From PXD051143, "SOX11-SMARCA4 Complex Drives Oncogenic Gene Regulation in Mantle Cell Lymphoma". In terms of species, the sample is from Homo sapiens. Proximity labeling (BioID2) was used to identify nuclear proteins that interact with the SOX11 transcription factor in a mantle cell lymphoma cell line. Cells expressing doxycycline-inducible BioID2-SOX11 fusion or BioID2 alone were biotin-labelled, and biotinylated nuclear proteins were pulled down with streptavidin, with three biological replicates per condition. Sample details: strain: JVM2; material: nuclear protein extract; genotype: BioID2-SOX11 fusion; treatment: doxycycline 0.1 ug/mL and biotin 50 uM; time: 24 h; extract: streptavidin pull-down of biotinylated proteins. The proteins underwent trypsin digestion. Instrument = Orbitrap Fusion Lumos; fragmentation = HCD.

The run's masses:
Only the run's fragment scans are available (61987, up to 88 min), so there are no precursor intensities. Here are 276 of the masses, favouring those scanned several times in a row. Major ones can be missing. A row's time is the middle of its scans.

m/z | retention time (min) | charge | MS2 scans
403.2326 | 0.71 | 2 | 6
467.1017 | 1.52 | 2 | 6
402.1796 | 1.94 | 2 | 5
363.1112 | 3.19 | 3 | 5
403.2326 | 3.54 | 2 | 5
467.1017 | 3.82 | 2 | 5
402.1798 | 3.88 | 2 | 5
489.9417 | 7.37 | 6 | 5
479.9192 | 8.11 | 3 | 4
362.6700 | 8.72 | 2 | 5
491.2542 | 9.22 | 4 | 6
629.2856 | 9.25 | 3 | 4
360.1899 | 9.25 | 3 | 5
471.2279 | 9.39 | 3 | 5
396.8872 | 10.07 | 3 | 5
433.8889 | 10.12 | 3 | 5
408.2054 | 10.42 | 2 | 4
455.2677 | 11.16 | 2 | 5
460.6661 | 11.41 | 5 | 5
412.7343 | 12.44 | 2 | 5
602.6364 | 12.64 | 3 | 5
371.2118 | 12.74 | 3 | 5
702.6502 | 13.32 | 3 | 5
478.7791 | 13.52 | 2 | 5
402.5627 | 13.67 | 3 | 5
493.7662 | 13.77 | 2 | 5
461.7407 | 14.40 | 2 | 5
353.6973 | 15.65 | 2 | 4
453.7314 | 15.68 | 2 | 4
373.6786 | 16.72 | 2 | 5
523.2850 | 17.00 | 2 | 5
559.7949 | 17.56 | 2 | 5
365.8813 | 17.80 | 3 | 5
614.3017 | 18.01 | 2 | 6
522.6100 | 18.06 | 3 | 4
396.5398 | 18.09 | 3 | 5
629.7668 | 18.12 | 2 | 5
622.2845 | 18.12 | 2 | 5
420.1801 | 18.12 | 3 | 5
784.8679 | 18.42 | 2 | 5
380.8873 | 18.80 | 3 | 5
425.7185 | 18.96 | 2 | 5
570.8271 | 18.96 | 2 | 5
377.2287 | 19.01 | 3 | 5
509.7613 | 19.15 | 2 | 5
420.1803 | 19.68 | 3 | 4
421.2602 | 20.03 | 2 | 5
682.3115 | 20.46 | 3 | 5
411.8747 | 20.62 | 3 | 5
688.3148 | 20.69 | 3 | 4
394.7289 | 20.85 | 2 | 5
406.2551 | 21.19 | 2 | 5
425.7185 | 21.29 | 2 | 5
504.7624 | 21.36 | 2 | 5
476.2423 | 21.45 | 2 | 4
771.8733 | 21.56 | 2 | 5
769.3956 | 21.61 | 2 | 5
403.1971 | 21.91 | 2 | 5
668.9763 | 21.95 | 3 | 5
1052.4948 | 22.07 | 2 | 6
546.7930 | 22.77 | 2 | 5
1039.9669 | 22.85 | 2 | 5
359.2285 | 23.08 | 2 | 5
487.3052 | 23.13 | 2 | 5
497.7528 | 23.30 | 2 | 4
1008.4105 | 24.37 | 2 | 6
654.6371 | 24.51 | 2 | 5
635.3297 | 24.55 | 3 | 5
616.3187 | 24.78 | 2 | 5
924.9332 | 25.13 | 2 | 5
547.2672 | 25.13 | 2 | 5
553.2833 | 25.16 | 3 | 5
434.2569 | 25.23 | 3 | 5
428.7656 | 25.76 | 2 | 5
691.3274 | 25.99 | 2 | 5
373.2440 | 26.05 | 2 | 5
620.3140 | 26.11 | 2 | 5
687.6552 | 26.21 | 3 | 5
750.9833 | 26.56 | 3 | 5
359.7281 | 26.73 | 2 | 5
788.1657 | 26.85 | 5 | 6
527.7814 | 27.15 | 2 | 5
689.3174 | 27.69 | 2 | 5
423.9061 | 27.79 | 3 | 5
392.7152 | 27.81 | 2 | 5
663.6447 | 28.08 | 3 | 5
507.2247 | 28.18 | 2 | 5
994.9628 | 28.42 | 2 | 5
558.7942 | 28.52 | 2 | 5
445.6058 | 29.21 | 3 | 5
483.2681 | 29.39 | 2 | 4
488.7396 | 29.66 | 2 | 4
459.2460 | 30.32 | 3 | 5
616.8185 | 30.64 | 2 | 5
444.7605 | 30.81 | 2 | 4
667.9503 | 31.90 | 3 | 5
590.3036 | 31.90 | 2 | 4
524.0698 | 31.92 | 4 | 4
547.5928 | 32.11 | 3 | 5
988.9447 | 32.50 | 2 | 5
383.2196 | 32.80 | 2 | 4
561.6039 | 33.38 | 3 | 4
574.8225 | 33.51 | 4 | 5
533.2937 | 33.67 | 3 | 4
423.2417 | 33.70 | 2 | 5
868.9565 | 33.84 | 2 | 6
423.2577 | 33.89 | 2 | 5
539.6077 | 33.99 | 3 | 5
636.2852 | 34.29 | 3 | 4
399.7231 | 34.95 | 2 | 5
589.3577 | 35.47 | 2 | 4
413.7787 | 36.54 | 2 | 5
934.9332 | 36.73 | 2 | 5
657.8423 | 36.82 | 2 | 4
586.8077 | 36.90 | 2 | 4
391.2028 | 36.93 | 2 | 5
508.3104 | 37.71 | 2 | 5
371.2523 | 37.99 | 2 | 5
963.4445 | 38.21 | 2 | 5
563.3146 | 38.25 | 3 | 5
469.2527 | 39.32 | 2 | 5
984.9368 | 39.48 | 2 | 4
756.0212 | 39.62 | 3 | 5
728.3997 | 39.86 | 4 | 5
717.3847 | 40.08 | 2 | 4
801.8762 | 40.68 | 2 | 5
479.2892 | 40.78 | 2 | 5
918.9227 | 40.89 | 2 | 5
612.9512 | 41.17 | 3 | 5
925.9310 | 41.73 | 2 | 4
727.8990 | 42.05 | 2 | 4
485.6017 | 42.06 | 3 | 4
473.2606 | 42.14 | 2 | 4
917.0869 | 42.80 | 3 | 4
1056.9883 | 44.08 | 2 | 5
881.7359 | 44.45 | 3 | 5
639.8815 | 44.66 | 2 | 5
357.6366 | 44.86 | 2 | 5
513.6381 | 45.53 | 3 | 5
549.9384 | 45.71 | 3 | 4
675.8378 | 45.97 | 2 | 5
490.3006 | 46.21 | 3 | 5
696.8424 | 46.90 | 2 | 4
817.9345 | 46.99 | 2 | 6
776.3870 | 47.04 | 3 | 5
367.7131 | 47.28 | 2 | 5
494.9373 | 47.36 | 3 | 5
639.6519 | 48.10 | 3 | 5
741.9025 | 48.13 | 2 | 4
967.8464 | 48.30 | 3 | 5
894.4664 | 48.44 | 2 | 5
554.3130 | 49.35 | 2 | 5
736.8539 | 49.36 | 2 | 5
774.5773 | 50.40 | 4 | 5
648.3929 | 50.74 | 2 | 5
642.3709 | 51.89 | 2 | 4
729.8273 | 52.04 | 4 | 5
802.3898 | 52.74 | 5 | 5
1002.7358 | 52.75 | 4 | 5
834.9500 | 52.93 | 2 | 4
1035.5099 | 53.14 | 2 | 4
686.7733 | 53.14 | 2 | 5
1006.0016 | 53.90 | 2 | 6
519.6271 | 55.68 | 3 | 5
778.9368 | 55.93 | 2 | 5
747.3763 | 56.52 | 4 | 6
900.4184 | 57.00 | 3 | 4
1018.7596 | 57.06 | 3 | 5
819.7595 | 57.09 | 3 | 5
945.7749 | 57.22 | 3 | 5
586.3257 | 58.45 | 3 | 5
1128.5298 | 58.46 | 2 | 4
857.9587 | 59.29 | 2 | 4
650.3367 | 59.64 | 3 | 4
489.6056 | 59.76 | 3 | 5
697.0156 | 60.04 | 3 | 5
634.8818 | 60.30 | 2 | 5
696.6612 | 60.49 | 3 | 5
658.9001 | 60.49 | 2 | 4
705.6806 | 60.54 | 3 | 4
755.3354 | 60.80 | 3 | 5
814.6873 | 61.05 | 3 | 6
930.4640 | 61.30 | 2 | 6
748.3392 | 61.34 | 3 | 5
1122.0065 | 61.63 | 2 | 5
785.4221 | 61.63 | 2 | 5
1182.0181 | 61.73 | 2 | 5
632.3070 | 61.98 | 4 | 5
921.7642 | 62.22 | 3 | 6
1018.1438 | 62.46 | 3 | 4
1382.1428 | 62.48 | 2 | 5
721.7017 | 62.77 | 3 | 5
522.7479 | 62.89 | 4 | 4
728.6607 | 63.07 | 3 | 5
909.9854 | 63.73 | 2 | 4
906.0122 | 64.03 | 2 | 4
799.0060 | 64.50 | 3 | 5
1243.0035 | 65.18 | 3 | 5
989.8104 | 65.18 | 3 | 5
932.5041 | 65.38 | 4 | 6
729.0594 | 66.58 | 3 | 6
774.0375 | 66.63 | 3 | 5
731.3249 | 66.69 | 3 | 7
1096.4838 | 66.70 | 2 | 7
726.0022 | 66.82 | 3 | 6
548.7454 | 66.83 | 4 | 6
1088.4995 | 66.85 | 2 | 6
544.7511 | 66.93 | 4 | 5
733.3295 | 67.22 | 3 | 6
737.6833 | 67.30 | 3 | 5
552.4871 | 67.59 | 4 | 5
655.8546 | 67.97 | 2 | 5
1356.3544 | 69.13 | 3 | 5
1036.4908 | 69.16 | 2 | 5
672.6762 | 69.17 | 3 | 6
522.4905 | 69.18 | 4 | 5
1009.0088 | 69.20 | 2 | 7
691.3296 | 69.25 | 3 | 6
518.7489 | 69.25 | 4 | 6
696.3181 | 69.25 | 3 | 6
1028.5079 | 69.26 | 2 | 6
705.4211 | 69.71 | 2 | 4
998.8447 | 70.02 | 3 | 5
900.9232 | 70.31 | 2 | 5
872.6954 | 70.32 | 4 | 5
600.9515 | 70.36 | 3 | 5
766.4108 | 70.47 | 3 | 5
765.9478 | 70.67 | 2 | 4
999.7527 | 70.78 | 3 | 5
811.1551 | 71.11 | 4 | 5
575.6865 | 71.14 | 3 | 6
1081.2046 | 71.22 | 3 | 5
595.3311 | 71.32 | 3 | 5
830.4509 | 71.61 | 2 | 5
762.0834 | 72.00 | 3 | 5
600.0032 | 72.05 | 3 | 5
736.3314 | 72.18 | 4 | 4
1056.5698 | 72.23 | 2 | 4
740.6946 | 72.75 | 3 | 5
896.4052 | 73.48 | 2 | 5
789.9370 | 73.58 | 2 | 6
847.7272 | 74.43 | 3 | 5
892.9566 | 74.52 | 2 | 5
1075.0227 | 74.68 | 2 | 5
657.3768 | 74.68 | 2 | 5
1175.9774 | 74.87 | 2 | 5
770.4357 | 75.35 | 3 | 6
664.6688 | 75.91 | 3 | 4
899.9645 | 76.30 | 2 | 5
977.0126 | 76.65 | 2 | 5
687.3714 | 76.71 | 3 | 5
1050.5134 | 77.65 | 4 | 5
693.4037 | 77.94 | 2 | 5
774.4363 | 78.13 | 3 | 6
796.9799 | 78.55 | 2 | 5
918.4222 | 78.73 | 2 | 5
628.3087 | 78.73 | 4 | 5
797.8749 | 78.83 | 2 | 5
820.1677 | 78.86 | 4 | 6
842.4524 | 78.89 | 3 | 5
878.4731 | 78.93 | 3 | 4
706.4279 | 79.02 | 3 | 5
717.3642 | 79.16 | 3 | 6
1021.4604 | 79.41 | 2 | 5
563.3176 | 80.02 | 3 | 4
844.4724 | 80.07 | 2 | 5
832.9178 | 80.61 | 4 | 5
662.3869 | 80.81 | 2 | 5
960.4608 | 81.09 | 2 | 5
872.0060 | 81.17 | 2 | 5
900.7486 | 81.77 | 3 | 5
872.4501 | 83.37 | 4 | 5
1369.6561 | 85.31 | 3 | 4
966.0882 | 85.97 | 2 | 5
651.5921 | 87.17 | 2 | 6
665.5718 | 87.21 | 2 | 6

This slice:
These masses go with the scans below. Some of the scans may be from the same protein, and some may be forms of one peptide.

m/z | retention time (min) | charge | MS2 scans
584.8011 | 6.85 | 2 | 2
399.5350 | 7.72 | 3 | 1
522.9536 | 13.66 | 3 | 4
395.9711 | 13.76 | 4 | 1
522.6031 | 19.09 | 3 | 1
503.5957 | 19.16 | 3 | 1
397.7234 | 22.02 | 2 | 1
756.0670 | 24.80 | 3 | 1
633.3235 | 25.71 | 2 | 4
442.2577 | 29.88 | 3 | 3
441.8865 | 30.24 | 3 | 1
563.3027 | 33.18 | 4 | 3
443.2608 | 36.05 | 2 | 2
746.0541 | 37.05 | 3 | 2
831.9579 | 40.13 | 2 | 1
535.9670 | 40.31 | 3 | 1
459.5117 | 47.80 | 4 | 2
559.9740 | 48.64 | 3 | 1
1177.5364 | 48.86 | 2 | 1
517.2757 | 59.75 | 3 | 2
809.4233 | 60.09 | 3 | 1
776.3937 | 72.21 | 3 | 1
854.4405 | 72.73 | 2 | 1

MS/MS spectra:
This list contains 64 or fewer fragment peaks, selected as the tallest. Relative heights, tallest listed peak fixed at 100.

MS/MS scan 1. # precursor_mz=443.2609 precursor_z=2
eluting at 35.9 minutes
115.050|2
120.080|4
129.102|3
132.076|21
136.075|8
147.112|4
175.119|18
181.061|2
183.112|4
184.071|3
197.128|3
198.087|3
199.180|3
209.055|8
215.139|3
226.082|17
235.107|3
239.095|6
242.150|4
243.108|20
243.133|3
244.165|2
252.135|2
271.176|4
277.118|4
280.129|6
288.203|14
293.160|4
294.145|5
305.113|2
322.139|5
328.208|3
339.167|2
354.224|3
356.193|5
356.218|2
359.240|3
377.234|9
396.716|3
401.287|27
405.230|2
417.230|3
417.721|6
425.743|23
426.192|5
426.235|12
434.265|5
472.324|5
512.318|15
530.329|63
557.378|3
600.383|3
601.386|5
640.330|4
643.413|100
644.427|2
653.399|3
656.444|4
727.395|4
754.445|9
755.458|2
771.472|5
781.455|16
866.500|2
Fragment assignments:
175.119 y1
288.203 y2
401.287 y3
530.329 y4
643.413 y5
771.472 y6
243.108 b2
356.193 b3
271.176 y2-NH3
512.318 y4-H2O
754.445 y6-NH3
377.234 y6-H2O^2
226.082 b2-NH3
339.167 b3-NH3
215.139 internal LE-CO
242.150 internal QL
243.133 internal LE
356.218 internal LEL
Match: NQLELLR - 0.99

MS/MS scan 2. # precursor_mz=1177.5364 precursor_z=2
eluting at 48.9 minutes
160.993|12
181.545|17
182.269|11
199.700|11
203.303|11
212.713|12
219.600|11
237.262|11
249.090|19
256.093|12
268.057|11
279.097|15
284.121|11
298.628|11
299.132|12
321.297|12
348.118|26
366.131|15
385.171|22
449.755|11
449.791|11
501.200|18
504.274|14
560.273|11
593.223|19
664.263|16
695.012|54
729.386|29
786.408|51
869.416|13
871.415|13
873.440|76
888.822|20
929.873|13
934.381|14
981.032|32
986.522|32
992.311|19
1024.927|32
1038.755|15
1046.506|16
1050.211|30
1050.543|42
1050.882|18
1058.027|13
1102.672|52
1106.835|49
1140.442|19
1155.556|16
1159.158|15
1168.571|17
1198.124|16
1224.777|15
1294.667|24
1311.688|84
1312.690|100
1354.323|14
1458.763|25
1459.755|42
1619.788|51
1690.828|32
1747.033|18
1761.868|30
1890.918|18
Fragment assignments: -
Match: unknown

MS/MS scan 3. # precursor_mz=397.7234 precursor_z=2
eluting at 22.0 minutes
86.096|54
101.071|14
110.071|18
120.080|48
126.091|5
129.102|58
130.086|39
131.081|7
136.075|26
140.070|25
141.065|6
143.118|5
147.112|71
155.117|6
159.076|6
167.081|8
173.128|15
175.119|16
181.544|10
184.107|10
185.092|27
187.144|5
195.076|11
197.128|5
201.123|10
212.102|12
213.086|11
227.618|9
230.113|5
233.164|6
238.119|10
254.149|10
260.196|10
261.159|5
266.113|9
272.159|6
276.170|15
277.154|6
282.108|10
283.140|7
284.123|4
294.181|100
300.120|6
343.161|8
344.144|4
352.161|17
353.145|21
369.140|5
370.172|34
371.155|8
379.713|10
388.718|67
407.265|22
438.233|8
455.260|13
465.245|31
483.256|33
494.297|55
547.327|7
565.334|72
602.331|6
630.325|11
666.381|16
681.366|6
Fragment assignments:
147.112 y1
294.181 y2
407.265 y3
494.297 y4
565.334 y5
666.381 y6
230.113 b2
129.102 y1-H2O
130.086 y1-NH3
276.170 y2-H2O
277.154 y2-NH3
547.327 y5-H2O
212.102 b2-H2O
213.086 b2-NH3
283.140 b3-H2O
284.123 b3-NH3
370.172 b4-H2O
371.155 b4-NH3
483.256 b5-H2O
630.325 b6-H2O
101.071 a1
388.718 parent-H2O^2
131.081 internal AS-CO
141.065 internal AS-H2O
159.076 internal AS
173.128 internal SI-CO
201.123 internal SI
233.164 internal IF-CO
254.149 internal ASI-H2O
261.159 internal IF
272.159 internal ASI
86.096 L/I immonium
120.080 F immonium
Match: QTASIFK - 0.99

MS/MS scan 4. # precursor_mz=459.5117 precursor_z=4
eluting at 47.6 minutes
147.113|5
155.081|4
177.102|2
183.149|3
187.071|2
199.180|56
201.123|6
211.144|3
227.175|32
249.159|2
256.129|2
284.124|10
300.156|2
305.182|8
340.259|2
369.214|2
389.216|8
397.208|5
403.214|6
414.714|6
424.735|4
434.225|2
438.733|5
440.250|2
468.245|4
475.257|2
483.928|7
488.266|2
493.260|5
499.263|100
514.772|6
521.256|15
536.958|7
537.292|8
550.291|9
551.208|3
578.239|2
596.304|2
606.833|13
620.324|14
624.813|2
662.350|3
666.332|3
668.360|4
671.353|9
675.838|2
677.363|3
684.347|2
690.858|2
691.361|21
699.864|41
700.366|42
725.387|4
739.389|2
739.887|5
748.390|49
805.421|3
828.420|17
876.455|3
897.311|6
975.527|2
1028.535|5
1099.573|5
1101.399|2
Fragment assignments:
147.113 y1
305.182 y3
434.225 y4
521.256 y5
620.324 y6
691.361 y7
828.420 y8
414.714 y8^2
1028.535 y9
514.772 y9^2
1099.573 y10
550.291 y10^2
606.833 y11^2
671.353 y12^2
699.864 y13^2
748.390 y14^2
499.263 y14^3
536.958 y15^3
227.175 b2
340.259 b3
662.350 y12-H2O^2
690.858 y13-H2O^2
739.389 y14-H2O^2
199.180 a2
155.081 internal PG
183.149 internal LP-CO
187.071 internal GE
211.144 internal LP
284.124 internal PGE
300.156 internal GEL
397.208 internal LPGE
468.245 internal PGELA
668.360 internal PGELAK(lac)
537.292 y15^3+i
700.366 y13^2+i
Match: LLLPGELAK(lac)HAVSEGTK - 0.75; or none of these - 0.25

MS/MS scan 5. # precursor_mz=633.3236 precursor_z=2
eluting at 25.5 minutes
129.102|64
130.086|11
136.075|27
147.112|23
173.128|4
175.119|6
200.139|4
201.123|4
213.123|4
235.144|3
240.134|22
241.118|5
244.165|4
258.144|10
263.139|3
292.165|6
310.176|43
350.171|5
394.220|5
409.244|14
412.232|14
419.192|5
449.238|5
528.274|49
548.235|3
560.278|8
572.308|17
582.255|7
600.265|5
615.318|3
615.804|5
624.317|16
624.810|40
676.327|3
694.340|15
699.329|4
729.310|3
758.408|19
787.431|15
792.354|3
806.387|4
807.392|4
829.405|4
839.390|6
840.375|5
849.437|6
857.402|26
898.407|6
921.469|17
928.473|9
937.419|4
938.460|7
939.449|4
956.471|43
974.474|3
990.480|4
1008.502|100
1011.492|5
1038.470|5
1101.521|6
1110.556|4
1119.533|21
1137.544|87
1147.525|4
Fragment assignments:
147.112 y1
310.176 y2
409.244 y3
572.308 y4
758.408 y6
921.469 y7
1008.502 y8
1137.544 y9
258.144 b2
694.340 b6
857.402 b7
956.471 b8
1119.533 b9
129.102 y1-H2O
130.086 y1-NH3
292.165 y2-H2O
240.134 b2-H2O
241.118 b2-NH3
676.327 b6-H2O
839.390 b7-H2O
840.375 b7-NH3
938.460 b8-H2O
939.449 b8-NH3
1101.521 b9-H2O
829.405 a7
928.473 a8
624.317 parent-H2O^2
624.810 parent-NH3^2
235.144 internal VY-CO
263.139 internal VY
350.171 internal YSV
449.238 internal SVYV
136.075 Y immonium
Match: KESYSVYVYK - 0.99

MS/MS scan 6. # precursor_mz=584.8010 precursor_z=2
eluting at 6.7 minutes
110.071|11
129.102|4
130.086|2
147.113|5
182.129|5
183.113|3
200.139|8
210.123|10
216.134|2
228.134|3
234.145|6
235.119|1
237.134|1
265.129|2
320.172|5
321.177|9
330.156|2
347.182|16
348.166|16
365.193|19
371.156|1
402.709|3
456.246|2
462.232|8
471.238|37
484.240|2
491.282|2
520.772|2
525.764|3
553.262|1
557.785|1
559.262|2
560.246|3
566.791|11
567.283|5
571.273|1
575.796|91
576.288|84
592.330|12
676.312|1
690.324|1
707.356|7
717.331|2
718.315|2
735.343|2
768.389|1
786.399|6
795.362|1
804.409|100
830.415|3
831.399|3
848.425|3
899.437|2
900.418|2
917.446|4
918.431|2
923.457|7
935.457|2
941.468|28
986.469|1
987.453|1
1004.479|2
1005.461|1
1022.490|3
Fragment assignments:
147.113 y1
234.145 y2
321.177 y3
491.282 y5
592.330 y6
707.356 y7
804.409 y8
402.709 y8^2
941.468 y9
471.238 y9^2
520.772 y10^2
228.134 b2
365.193 b3
735.343 b7
848.425 b8
935.457 b9
1022.490 b10
129.102 y1-H2O
130.086 y1-NH3
216.134 y2-H2O
690.324 y7-NH3
786.399 y8-H2O
923.457 y9-H2O
462.232 y9-H2O^2
210.123 b2-H2O
347.182 b3-H2O
348.166 b3-NH3
559.262 b5-H2O
560.246 b5-NH3
717.331 b7-H2O
718.315 b7-NH3
830.415 b8-H2O
831.399 b8-NH3
917.446 b9-H2O
918.431 b9-NH3
1004.479 b10-H2O
1005.461 b10-NH3
200.139 a2
575.796 parent-H2O^2
576.288 parent-NH3^2
235.119 internal HP
237.134 internal VH
371.156 internal PDTG
484.240 internal PDTGI
571.273 internal PDTGIS
110.071 H immonium
Match: QVHPDTGISSK - 0.99

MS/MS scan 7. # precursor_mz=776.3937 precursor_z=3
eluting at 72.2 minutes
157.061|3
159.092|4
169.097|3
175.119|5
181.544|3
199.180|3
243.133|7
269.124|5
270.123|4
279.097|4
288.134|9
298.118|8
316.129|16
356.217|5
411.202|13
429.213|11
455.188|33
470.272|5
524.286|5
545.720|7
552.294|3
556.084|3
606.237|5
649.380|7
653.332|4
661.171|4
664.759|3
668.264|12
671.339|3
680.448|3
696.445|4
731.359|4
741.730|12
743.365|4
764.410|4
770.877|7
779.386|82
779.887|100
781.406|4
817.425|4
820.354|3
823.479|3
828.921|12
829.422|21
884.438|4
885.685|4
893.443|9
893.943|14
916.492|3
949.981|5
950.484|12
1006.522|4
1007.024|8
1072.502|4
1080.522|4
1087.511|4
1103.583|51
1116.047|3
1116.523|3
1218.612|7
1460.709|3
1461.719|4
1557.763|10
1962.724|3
Fragment assignments:
175.119 y1
649.380 y5
764.410 y6
893.443 y7
1006.522 y8
1103.583 y9
552.294 y9^2
1218.612 y10
1460.709 y13
1557.763 y14
779.386 y14^2
828.921 y15^2
949.981 y17^2
316.129 b2
429.213 b3
671.339 b5
770.877 y14-NH3^2
884.438 y16-H2O^2
298.118 b2-H2O
411.202 b3-H2O
524.286 b4-H2O
653.332 b5-H2O
288.134 a2
243.133 internal IE
269.124 internal PGN
356.217 internal LIE
455.188 internal PGNAD
159.092 W immonium
779.887 y14^2+i
829.422 y15^2+i
950.484 y17^2+i
1461.719 y13+i
Match: EWLIEVPGNADPLEDQFAKR - 0.99

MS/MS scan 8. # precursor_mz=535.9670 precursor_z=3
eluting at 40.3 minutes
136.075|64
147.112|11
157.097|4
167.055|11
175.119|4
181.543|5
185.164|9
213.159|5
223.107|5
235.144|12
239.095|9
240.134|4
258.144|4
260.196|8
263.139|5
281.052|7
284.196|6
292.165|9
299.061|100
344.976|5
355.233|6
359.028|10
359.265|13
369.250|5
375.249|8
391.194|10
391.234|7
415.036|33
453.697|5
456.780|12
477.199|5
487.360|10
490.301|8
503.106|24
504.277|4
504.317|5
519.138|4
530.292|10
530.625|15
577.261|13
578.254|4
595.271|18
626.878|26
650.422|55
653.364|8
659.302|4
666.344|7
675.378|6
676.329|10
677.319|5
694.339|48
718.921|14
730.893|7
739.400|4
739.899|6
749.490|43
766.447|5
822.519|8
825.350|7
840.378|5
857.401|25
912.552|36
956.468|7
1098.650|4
Against scan 5, the neutral mass is about 340.25 Da heavier. Shared peaks include scan 5's b2, b6, b7, b8 and y1. Shifted by that mass: that scan's y2 to 650.422 (y5 here), y3 to 749.490 (y6 here), y4 to 912.552 (y7 here), y6 to 1098.650 (y9 here).
Fragment assignments:
147.112 y1
260.196 y2
359.265 y3
487.360 y4
650.422 y5
749.490 y6
375.249 y6^2
912.552 y7
456.780 y7^2
1098.650 y9
739.400 y12^2
258.144 b2
595.271 b5
694.339 b6
857.401 b7
956.468 b8
730.893 y12-NH3^2
240.134 b2-H2O
577.261 b5-H2O
676.329 b6-H2O
677.319 b6-NH3
840.378 b7-NH3
666.344 a6
530.292 parent-NH3^3
185.164 internal VL-CO
213.159 internal VL
235.144 internal VY-CO
263.139 internal VY
292.165 internal YK
391.234 internal VYK
490.301 internal VYKV
504.317 internal YKVL
136.075 Y immonium
530.625 parent-NH3^3+i
739.899 y12^2+i
Match: KESYSVYVYKVLK - 0.99

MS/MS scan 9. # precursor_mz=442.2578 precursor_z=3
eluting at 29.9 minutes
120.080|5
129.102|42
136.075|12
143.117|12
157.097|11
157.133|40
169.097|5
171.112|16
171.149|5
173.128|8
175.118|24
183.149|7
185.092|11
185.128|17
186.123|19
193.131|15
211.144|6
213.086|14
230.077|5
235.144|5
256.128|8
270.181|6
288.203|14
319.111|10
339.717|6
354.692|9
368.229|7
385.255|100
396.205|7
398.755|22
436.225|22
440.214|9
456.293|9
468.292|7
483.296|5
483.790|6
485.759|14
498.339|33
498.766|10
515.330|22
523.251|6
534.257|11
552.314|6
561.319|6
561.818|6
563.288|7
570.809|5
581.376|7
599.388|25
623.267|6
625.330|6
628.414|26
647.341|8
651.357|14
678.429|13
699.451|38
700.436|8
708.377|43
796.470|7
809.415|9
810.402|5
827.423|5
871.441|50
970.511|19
Fragment assignments:
175.118 y1
288.203 y2
385.255 y3
193.131 y3^2
498.339 y4
599.388 y5
700.436 y6
186.123 b2
625.330 b6
827.423 b8
368.229 y3-NH3
581.376 y5-H2O
796.470 y7-H2O
561.319 y10-H2O^2
169.097 b2-NH3
809.415 b8-H2O
810.402 b8-NH3
440.214 internal PDLN
561.818 y10-H2O^2+i
Match: GKPDLNTTLPIR - 0.99
Probable second peptide in the scan: ALAVVYGPHEIR, 3+, precursor 442.25. Ions: b2 185.128, y5 651.357, y6 708.377, y7 871.441, y8 970.511

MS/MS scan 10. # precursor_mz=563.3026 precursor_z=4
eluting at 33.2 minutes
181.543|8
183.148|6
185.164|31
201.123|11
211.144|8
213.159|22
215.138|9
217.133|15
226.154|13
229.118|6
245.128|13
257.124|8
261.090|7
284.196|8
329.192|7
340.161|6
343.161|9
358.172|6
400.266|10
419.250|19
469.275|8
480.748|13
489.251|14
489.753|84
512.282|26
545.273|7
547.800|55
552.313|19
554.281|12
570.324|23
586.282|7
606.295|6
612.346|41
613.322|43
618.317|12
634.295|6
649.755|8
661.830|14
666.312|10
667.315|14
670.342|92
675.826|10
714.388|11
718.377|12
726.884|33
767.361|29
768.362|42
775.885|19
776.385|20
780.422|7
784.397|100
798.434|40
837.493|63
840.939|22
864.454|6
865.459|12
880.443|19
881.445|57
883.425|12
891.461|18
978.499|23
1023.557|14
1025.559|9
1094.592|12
Fragment assignments:
400.266 y3
612.346 y5
837.493 y7
419.250 y7^2
1023.557 y9
512.282 y9^2
1094.592 y10
547.800 y10^2
613.322 y11^2
670.342 y12^2
726.884 y13^2
784.397 y14^2
840.939 y15^2
891.461 y16^2
213.159 b2
284.196 b3
469.275 b5
570.324 b6
798.434 b8
1025.559 b10
226.154 y2-H2O
661.830 y12-NH3^2
718.377 y13-NH3^2
775.885 y14-NH3^2
552.313 b6-H2O
780.422 b8-H2O
185.164 a2
201.123 internal LD-CO
215.138 internal TL
229.118 internal LD
257.124 internal AGQ
343.161 internal DIN
358.172 internal AGQT
776.385 y14-NH3^2+i
Match: VLAGQTLDINMAGEPKPDRPK - 0.99

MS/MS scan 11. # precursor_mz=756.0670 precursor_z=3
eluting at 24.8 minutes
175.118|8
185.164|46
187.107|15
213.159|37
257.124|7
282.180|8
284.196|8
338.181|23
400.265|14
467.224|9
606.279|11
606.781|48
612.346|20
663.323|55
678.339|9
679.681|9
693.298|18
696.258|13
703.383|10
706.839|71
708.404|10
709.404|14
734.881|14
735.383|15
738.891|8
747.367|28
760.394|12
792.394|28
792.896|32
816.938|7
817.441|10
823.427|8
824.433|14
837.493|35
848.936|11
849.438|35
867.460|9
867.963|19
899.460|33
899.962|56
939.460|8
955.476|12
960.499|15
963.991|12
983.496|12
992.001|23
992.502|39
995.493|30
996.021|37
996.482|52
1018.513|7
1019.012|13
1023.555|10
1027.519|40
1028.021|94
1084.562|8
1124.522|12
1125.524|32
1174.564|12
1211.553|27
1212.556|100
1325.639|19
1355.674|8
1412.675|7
Relative to scan 10, the neutral mass is about 16.00 Da heavier. Recurring here: that scan's b2, b3, y3, y5, y7 and y9. Shifted by that mass, divided by the ion's charge: scan 10's y12^2 to 678.339, y13^2 to 734.881, y14^2 to 792.394, y15^2 to 848.936, y16^2 to 899.460.
Fragment assignments:
400.265 y3
612.346 y5
837.493 y7
1023.555 y9
1355.674 y12
678.339 y12^2
734.881 y13^2
792.394 y14^2
848.936 y15^2
899.460 y16^2
992.001 y18^2
1027.519 y19^2
213.159 b2
284.196 b3
760.394 y14-CH4SO^2
816.938 y15-CH4SO^2
867.460 y16-CH4SO^2
1018.513 y19-H2O^2
1019.012 y19-NH3^2
1412.675 b14-NH3
185.164 a2
257.124 internal AGQ
735.383 y13^2+i
792.896 y14^2+i
817.441 y15-CH4SO^2+i
867.963 y16-CH4SO^2+i
899.962 y16^2+i
992.502 y18^2+i
1028.021 y19^2+i
Match: VLAGQTLDINM(ox)AGEPKPDRPK - 0.99

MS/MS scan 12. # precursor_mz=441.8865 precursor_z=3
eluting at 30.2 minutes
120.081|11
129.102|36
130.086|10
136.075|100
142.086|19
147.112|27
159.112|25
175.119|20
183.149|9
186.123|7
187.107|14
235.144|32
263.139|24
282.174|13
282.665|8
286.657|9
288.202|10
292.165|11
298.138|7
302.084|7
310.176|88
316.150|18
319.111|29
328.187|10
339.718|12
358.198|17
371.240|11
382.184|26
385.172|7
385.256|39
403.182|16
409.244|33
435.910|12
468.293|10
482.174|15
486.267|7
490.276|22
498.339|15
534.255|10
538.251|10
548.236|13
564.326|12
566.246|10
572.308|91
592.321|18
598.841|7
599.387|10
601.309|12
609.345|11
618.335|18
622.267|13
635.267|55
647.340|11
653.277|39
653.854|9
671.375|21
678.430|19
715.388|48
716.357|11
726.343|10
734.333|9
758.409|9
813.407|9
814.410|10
Against scan 5, the neutral mass is about 58.01 Da heavier. Shared peaks include scan 5's y1, y2, y3, y4 and y6. Moved by the same mass: that scan's b2 to 316.150.
Fragment assignments:
147.112 y1
310.176 y2
409.244 y3
572.308 y4
286.657 y4^2
671.375 y5
758.409 y6
316.150 b2
403.182 b3
566.246 b4
653.277 b5
129.102 y1-H2O
130.086 y1-NH3
292.165 y2-H2O
298.138 b2-H2O
385.172 b3-H2O
548.236 b4-H2O
635.267 b5-H2O
734.333 b6-H2O
159.112 a1
538.251 a4
187.107 internal SV
235.144 internal VY-CO
263.139 internal VY
136.075 Y immonium
Match: K(cm)ESYSVYVYK - 0.75; or none of these - 0.25

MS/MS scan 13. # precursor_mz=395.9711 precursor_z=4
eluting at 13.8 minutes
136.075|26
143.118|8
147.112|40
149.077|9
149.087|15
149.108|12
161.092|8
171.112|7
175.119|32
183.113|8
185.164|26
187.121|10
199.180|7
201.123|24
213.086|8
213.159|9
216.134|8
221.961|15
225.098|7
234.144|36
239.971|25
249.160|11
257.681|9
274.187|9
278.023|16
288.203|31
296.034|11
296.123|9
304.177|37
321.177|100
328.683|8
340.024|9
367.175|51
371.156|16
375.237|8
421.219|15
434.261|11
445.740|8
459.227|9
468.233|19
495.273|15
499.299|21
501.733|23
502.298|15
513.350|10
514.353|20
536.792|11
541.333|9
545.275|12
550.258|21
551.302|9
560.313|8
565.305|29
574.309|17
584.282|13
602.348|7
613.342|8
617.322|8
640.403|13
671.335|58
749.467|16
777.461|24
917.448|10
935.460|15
Fragment assignments:
147.112 y1
234.144 y2
321.177 y3
161.092 y3^2
434.261 y4
213.159 b2
541.333 b4
640.403 b5
777.461 b6
495.273 b8^2
574.309 b10^2
216.134 y2-H2O
536.792 b9-H2O^2
565.305 b10-H2O^2
185.164 a2
749.467 a6
371.156 internal PDTG
Match: VLK(lac)QVHPDTGISSK - 0.45; or none of these - 0.55

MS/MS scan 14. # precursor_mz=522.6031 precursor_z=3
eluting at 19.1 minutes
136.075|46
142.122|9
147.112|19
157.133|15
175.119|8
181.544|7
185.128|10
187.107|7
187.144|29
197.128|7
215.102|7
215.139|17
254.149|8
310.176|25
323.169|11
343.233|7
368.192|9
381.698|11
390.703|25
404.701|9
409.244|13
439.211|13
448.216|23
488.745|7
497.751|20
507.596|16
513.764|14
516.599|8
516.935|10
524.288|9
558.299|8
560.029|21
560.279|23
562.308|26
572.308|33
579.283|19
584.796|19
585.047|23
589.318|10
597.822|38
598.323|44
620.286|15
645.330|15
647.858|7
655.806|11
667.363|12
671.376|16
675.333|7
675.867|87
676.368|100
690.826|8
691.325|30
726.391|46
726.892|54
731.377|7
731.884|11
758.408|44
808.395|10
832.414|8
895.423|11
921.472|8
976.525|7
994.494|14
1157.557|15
Compared with scan 5, the neutral mass is about 300.15 Da heavier. Recurring here: scan 5's y1, y2, y3, y4, y6 and y7. Shifted by that mass: that scan's b2 to 558.299 (b4 here), b6 to 994.494 (b8 here), b7 to 1157.557 (b9 here).
Fragment assignments:
147.112 y1
310.176 y2
409.244 y3
572.308 y4
671.376 y5
758.408 y6
921.472 y7
558.299 b4
645.330 b5
323.169 b5^2
808.395 b6
404.701 b6^2
895.423 b7
448.216 b7^2
994.494 b8
497.751 b8^2
1157.557 b9
579.283 b9^2
731.377 y11-NH3^2
439.211 b7-H2O^2
488.745 b8-H2O^2
516.599 parent-H2O^3
136.075 Y immonium
516.935 parent-H2O^3+i
731.884 y11-NH3^2+i
Match: SRK(cam)ESYSVYVYK - 0.55; or SRKE(cam)SYSVYVYK - 0.10; or (cam)-SRKESYSVYVYK - 0.05; or none of these - 0.30

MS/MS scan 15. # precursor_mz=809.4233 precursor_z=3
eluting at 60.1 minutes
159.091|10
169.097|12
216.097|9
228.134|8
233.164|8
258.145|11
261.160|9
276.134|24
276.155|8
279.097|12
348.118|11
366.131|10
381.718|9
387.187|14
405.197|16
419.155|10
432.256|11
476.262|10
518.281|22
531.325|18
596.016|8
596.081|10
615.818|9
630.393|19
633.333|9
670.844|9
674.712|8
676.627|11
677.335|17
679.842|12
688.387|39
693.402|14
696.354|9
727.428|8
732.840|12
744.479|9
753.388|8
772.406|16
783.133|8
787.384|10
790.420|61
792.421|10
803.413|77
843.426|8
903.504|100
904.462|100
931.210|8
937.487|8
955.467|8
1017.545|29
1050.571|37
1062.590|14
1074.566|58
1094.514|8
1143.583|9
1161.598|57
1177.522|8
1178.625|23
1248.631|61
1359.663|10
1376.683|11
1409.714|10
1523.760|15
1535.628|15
Fragment assignments:
276.155 y2
405.197 y3
518.281 y4
688.387 y6
803.413 y7
904.462 y8
1017.545 y9
1074.566 y10
1161.598 y11
1248.631 y12
1376.683 y13
1523.760 y14
476.262 b5
677.335 b7
790.420 b8
903.504 b9
1050.571 b10
1178.625 b11
633.333 b12^2
1409.714 b14
258.145 y2-H2O
387.187 y3-H2O
1143.583 y11-H2O
615.818 y12-H2O^2
1359.663 y13-NH3
679.842 y13-H2O^2
772.406 b8-H2O
696.354 b14-H2O^2
753.388 b15-NH3^2
216.097 internal QS
233.164 internal LF-CO
261.160 internal LF
276.134 internal FQ
Match: GPHLANSILFQSSGLTN(deam)GIIEEK - 0.99

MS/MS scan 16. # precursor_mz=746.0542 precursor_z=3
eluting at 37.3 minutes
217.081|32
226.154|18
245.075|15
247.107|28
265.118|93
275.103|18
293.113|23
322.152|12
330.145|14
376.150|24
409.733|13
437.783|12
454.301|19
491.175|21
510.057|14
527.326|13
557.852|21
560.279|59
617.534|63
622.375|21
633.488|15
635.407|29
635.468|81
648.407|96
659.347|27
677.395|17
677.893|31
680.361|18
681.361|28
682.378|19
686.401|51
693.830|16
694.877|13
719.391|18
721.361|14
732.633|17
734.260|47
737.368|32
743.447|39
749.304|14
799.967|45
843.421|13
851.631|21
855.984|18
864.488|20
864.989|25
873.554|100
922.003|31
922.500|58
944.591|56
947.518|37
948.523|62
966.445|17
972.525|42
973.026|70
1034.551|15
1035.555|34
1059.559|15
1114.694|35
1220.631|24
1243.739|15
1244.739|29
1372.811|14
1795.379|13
Fragment assignments:
454.301 y4
648.407 y6
873.554 y8
944.591 y9
1114.694 y11
557.852 y11^2
1243.739 y12
622.375 y12^2
686.401 y13^2
799.967 y15^2
864.488 y16^2
922.003 y17^2
972.525 y18^2
293.113 b2
677.395 y13-H2O^2
677.893 y13-NH3^2
275.103 b2-H2O
376.150 b3-H2O
491.175 b4-H2O
734.260 b6-H2O
265.118 a2
217.081 internal TD
226.154 internal PK
245.075 internal DE
864.989 y16^2+i
922.500 y17^2+i
973.026 y18^2+i
Match: EYTDENIQEGLAPKPPPPIK - 0.99

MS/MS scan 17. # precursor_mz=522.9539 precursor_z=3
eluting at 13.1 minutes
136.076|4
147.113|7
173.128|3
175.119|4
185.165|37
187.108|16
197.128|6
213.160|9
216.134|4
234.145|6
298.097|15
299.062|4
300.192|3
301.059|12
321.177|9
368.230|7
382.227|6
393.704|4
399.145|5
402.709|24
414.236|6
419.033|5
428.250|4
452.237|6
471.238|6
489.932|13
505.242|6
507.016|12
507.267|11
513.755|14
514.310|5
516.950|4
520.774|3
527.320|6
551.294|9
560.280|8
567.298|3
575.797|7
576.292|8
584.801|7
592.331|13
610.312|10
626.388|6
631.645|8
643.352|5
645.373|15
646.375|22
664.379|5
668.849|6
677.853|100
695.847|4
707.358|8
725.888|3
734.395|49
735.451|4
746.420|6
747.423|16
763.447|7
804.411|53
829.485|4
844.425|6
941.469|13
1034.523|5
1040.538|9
Compared with scan 6, the neutral mass is about 398.25 Da heavier. The peaks in common include scan 6's y3, y6, y7, y8, y8^2, y9, y9^2 and y10^2. Shifted by that mass: that scan's b2 to 626.388 (b5 here), b3 to 763.447 (b6 here).
Fragment assignments:
147.113 y1
234.145 y2
321.177 y3
592.331 y6
707.358 y7
804.411 y8
402.709 y8^2
941.469 y9
471.238 y9^2
1040.538 y10
520.774 y10^2
584.801 y11^2
677.853 y12^2
452.237 y12^3
734.395 y13^2
489.932 y13^3
213.160 b2
527.320 b4
626.388 b5
763.447 b6
382.227 b6^2
567.298 b10^2
216.134 y2-H2O
393.704 y8-H2O^2
575.797 y11-H2O^2
576.292 y11-NH3^2
668.849 y12-H2O^2
725.888 y13-NH3^2
746.420 b6-NH3
185.165 a2
735.451 a6
516.950 parent-H2O^3
300.192 internal LK(cm)
414.236 internal K(cm)QV
428.250 internal LK(cm)Q
551.294 internal K(cm)QVH
Match: VLK(cm)QVHPDTGISSK - 0.75; or none of these - 0.25

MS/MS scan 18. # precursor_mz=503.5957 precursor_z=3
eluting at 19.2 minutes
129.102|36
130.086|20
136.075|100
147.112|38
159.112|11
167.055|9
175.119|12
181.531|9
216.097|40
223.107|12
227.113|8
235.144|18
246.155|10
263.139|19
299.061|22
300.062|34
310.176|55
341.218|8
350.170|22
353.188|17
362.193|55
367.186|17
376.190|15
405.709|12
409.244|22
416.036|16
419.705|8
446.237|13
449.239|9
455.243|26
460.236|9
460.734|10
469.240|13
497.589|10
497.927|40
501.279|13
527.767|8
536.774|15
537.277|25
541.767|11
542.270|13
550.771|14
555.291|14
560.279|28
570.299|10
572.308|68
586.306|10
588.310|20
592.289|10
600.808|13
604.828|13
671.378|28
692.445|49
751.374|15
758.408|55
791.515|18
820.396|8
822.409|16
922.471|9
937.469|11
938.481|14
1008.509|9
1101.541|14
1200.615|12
Relative to scan 5, this peptide measures about 243.13 Da heavier. The peaks in common include that scan's y1, y2, y3, y4, y6 and y8. Moved by the same mass: scan 5's b2 to 501.279 (b4 here), b6 to 937.469 (b8 here).
Fragment assignments:
147.112 y1
310.176 y2
409.244 y3
572.308 y4
671.378 y5
758.408 y6
1008.509 y8
501.279 b4
588.310 b5
751.374 b6
376.190 b6^2
419.705 b7^2
937.469 b8
469.240 b8^2
550.771 b9^2
129.102 y1-H2O
130.086 y1-NH3
227.113 b2-NH3
570.299 b5-H2O
367.186 b6-H2O^2
820.396 b7-H2O
460.236 b8-H2O^2
541.767 b9-H2O^2
497.589 parent-H2O^3
235.144 internal VY-CO
263.139 internal VY
350.170 internal YSV
449.239 internal SVYV
136.075 Y immonium
460.734 b8-H2O^2+i
542.270 b9-H2O^2+i
Match: SRKESYSVYVYK - 0.99

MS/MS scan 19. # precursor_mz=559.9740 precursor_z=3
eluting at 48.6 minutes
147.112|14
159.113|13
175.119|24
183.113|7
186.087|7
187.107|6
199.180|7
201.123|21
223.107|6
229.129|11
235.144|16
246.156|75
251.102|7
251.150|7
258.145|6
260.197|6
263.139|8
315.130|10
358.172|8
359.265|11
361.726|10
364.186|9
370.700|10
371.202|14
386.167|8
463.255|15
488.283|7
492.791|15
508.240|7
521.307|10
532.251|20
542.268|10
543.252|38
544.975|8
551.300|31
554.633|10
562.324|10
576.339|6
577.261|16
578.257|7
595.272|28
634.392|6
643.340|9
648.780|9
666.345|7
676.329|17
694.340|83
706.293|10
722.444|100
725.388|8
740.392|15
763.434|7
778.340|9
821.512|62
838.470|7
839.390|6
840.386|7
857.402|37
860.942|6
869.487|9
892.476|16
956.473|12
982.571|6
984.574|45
Against scan 8, the neutral mass is about 72.02 Da heavier. Shared peaks include scan 8's b2, b5, b6, b7, b8, y1, y2 and y3. Shifted by that mass, divided by the ion's charge: that scan's y5 to 722.444, y6 to 821.512, y7 to 984.574, y7^2 to 492.791.
Fragment assignments:
147.112 y1
260.197 y2
359.265 y3
722.444 y5
361.726 y5^2
821.512 y6
984.574 y7
492.791 y7^2
258.145 b2
508.240 b4
595.272 b5
694.340 b6
857.402 b7
956.473 b8
577.261 b5-H2O
676.329 b6-H2O
839.390 b7-H2O
666.345 a6
159.113 internal SV-CO
187.107 internal SV
223.107 internal SY-CO
235.144 internal VY-CO
251.102 internal SY
263.139 internal VY
364.186 internal YK(lac)
463.255 internal VYK(lac)
562.324 internal VYK(lac)V
576.339 internal YK(lac)VL
840.386 b7-H2O+i
Match: KESYSVYVYK(lac)VLK - 0.75; or none of these - 0.25

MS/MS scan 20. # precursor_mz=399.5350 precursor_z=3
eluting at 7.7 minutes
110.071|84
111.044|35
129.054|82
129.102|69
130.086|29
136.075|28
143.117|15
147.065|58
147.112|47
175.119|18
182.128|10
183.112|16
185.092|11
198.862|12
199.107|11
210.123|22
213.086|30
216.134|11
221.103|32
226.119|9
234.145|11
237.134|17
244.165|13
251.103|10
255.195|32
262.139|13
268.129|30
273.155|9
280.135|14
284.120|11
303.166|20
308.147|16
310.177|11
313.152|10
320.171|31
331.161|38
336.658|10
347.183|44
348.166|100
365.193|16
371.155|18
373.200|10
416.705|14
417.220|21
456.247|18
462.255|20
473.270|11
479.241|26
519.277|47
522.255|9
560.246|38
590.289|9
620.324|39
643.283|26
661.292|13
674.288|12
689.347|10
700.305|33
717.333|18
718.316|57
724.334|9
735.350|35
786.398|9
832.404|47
Against scan 6, this peptide measures about 28.00 Da heavier. Shared peaks include that scan's b3, y1 and y2. Shifted by that mass, divided by the ion's charge: scan 6's y5 to 519.277, y6 to 620.324, y8 to 832.404, y8^2 to 416.705.
Fragment assignments:
147.112 y1
234.145 y2
519.277 y5
620.324 y6
832.404 y8
416.705 y8^2
365.193 b3
129.102 y1-H2O
130.086 y1-NH3
216.134 y2-H2O
331.161 y3-H2O
210.123 b2-H2O
347.183 b3-H2O
348.166 b3-NH3
560.246 b5-NH3
280.135 b5-H2O^2
661.292 b6-NH3
717.333 b7-H2O
718.316 b7-NH3
185.092 internal PD-CO
213.086 internal PD
237.134 internal VH
371.155 internal PDTG
110.071 H immonium
Match: QVHPDTGIS(fo)SK - 0.55; or QVHPDTGISS(fo)K - 0.35

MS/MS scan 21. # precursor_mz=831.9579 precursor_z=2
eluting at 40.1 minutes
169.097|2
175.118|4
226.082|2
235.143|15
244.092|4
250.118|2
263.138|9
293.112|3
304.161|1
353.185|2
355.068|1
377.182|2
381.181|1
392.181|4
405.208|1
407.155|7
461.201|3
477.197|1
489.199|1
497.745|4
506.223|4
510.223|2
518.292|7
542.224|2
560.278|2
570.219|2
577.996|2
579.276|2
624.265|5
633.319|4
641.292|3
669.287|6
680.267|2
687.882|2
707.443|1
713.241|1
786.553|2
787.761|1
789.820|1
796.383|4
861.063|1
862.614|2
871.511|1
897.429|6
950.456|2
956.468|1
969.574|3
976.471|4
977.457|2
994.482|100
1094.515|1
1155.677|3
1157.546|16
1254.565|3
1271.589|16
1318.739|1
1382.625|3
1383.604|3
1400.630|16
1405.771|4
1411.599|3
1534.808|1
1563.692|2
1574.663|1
Fragment assignments:
707.443 y5
969.574 y7
1155.677 y9
1318.739 y10
1405.771 y11
1534.808 y12
956.468 b8
Match: KESYSVYVYK(cam)VLK - 0.35; or none of these - 0.65

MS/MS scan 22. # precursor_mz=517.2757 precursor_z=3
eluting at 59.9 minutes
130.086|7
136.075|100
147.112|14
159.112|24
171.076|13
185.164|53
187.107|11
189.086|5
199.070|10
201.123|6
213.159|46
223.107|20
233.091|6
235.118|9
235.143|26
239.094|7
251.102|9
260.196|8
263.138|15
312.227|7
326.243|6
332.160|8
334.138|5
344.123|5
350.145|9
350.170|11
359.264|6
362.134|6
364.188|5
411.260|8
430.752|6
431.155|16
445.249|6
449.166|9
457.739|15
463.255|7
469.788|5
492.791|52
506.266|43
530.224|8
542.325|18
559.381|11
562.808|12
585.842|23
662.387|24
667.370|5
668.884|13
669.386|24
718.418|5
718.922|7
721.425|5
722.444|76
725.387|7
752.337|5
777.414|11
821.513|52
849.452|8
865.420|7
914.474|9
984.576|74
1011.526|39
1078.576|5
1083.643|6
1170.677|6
Fragment assignments: -
Match: unknown

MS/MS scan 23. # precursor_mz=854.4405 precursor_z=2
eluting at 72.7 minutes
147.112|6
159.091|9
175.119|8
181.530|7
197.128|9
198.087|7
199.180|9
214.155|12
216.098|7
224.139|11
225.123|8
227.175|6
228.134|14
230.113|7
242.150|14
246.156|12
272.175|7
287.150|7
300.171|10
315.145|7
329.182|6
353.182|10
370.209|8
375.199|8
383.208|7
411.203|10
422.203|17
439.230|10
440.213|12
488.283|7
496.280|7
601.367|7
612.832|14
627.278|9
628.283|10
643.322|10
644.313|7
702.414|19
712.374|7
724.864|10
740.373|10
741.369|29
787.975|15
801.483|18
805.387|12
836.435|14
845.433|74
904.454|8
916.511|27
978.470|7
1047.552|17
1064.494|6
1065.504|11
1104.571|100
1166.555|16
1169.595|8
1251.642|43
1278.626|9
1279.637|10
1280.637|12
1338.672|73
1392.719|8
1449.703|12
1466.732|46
Fragment assignments:
175.119 y1
246.156 y2
375.199 y3
488.283 y4
601.367 y5
702.414 y6
801.483 y7
916.511 y8
1047.552 y9
1104.571 y10
1251.642 y11
1338.672 y12
1466.732 y13
242.150 b2
370.209 b3
1449.703 y13-NH3
724.864 y13-H2O^2
224.139 b2-H2O
225.123 b2-NH3
353.182 b3-NH3
439.230 b4-H2O
440.213 b4-NH3
643.322 b6-H2O
214.155 a2
845.433 parent-H2O^2
198.087 internal QS-H2O
199.180 internal LL-CO
216.098 internal QS
227.175 internal LL
329.182 internal LQS
Match: QLQSFGMDVTLLEAR - 0.99

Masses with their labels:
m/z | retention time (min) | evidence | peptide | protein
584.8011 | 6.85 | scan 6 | QVHPDTGISSK | H2BC5 (or a close relative)
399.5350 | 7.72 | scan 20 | QVHPDTGIS(fo)SK (site uncertain) | H2BC5 (or a close relative)
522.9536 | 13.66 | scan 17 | VLK(cm)QVHPDTGISSK (uncertain) | H2BC5 (or a close relative), if the peptide is right
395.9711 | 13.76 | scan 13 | VLK(lac)QVHPDTGISSK (only a guess) | H2BC5 (or a close relative), if the peptide is right
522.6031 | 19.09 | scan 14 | SRK(cam)ESYSVYVYK (uncertain) | H2BC5 (or a close relative), if the peptide is right
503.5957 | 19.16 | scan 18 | SRKESYSVYVYK | H2BC5 (or a close relative)
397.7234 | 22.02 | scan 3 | QTASIFK | MBD2 (or a close relative)
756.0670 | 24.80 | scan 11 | VLAGQTLDINM(ox)AGEPKPDRPK | RALY
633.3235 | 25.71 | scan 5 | KESYSVYVYK | H2BC5 (or a close relative)
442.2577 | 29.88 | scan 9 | GKPDLNTTLPIR | MBD2
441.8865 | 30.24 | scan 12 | K(cm)ESYSVYVYK (uncertain) | H2BC5 (or a close relative), if the peptide is right
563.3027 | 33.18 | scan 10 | VLAGQTLDINMAGEPKPDRPK | RALY
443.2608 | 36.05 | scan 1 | NQLELLR | RRS1 (or a close relative)
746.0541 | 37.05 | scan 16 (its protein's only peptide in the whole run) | EYTDENIQEGLAPKPPPPIK | MED7 (rests on one peptide)
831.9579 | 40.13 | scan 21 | KESYSVYVYK(cam)VLK (only a guess) | H2BC5 (or a close relative), if the peptide is right
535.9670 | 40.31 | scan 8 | KESYSVYVYKVLK | H2BC5 (or a close relative)
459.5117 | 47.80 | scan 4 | LLLPGELAK(lac)HAVSEGTK (uncertain) | H2BC5 (or a close relative), if the peptide is right
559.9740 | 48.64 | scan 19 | KESYSVYVYK(lac)VLK (uncertain) | H2BC5 (or a close relative), if the peptide is right
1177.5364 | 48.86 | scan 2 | no label | -
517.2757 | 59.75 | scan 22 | no label | -
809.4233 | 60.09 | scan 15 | GPHLANSILFQSSGLTN(deam)GIIEEK | GNL3
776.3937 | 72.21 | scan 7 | EWLIEVPGNADPLEDQFAKR | RRS1
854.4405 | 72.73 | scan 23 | QLQSFGMDVTLLEAR | KDM1A

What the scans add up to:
- Scans 1 and 7: 2 peptides of Ribosome biogenesis regulatory protein homolog (RRS1, Q15050). These scans cover residues 155-174 and 267-273 of its 365 residues. 1 of the peptides could also come from a close relative.
- Scans 3 and 9: 2 peptides of Methyl-CpG-binding domain protein 2 (MBD2, Q9UBB5). These scans cover residues 235-253 of its 411 residues. 1 of the peptides could also come from a close relative.
- Scans 5, 6, 8, 18 and 20: 4 peptides of Histone H2B type 1-D (H2BC5, P58876). These scans cover residues 33-58 of its 126 residues. Each could also come from a close relative. Scans 4, 12, 13, 14, 17, 19 and 21 may belong here too.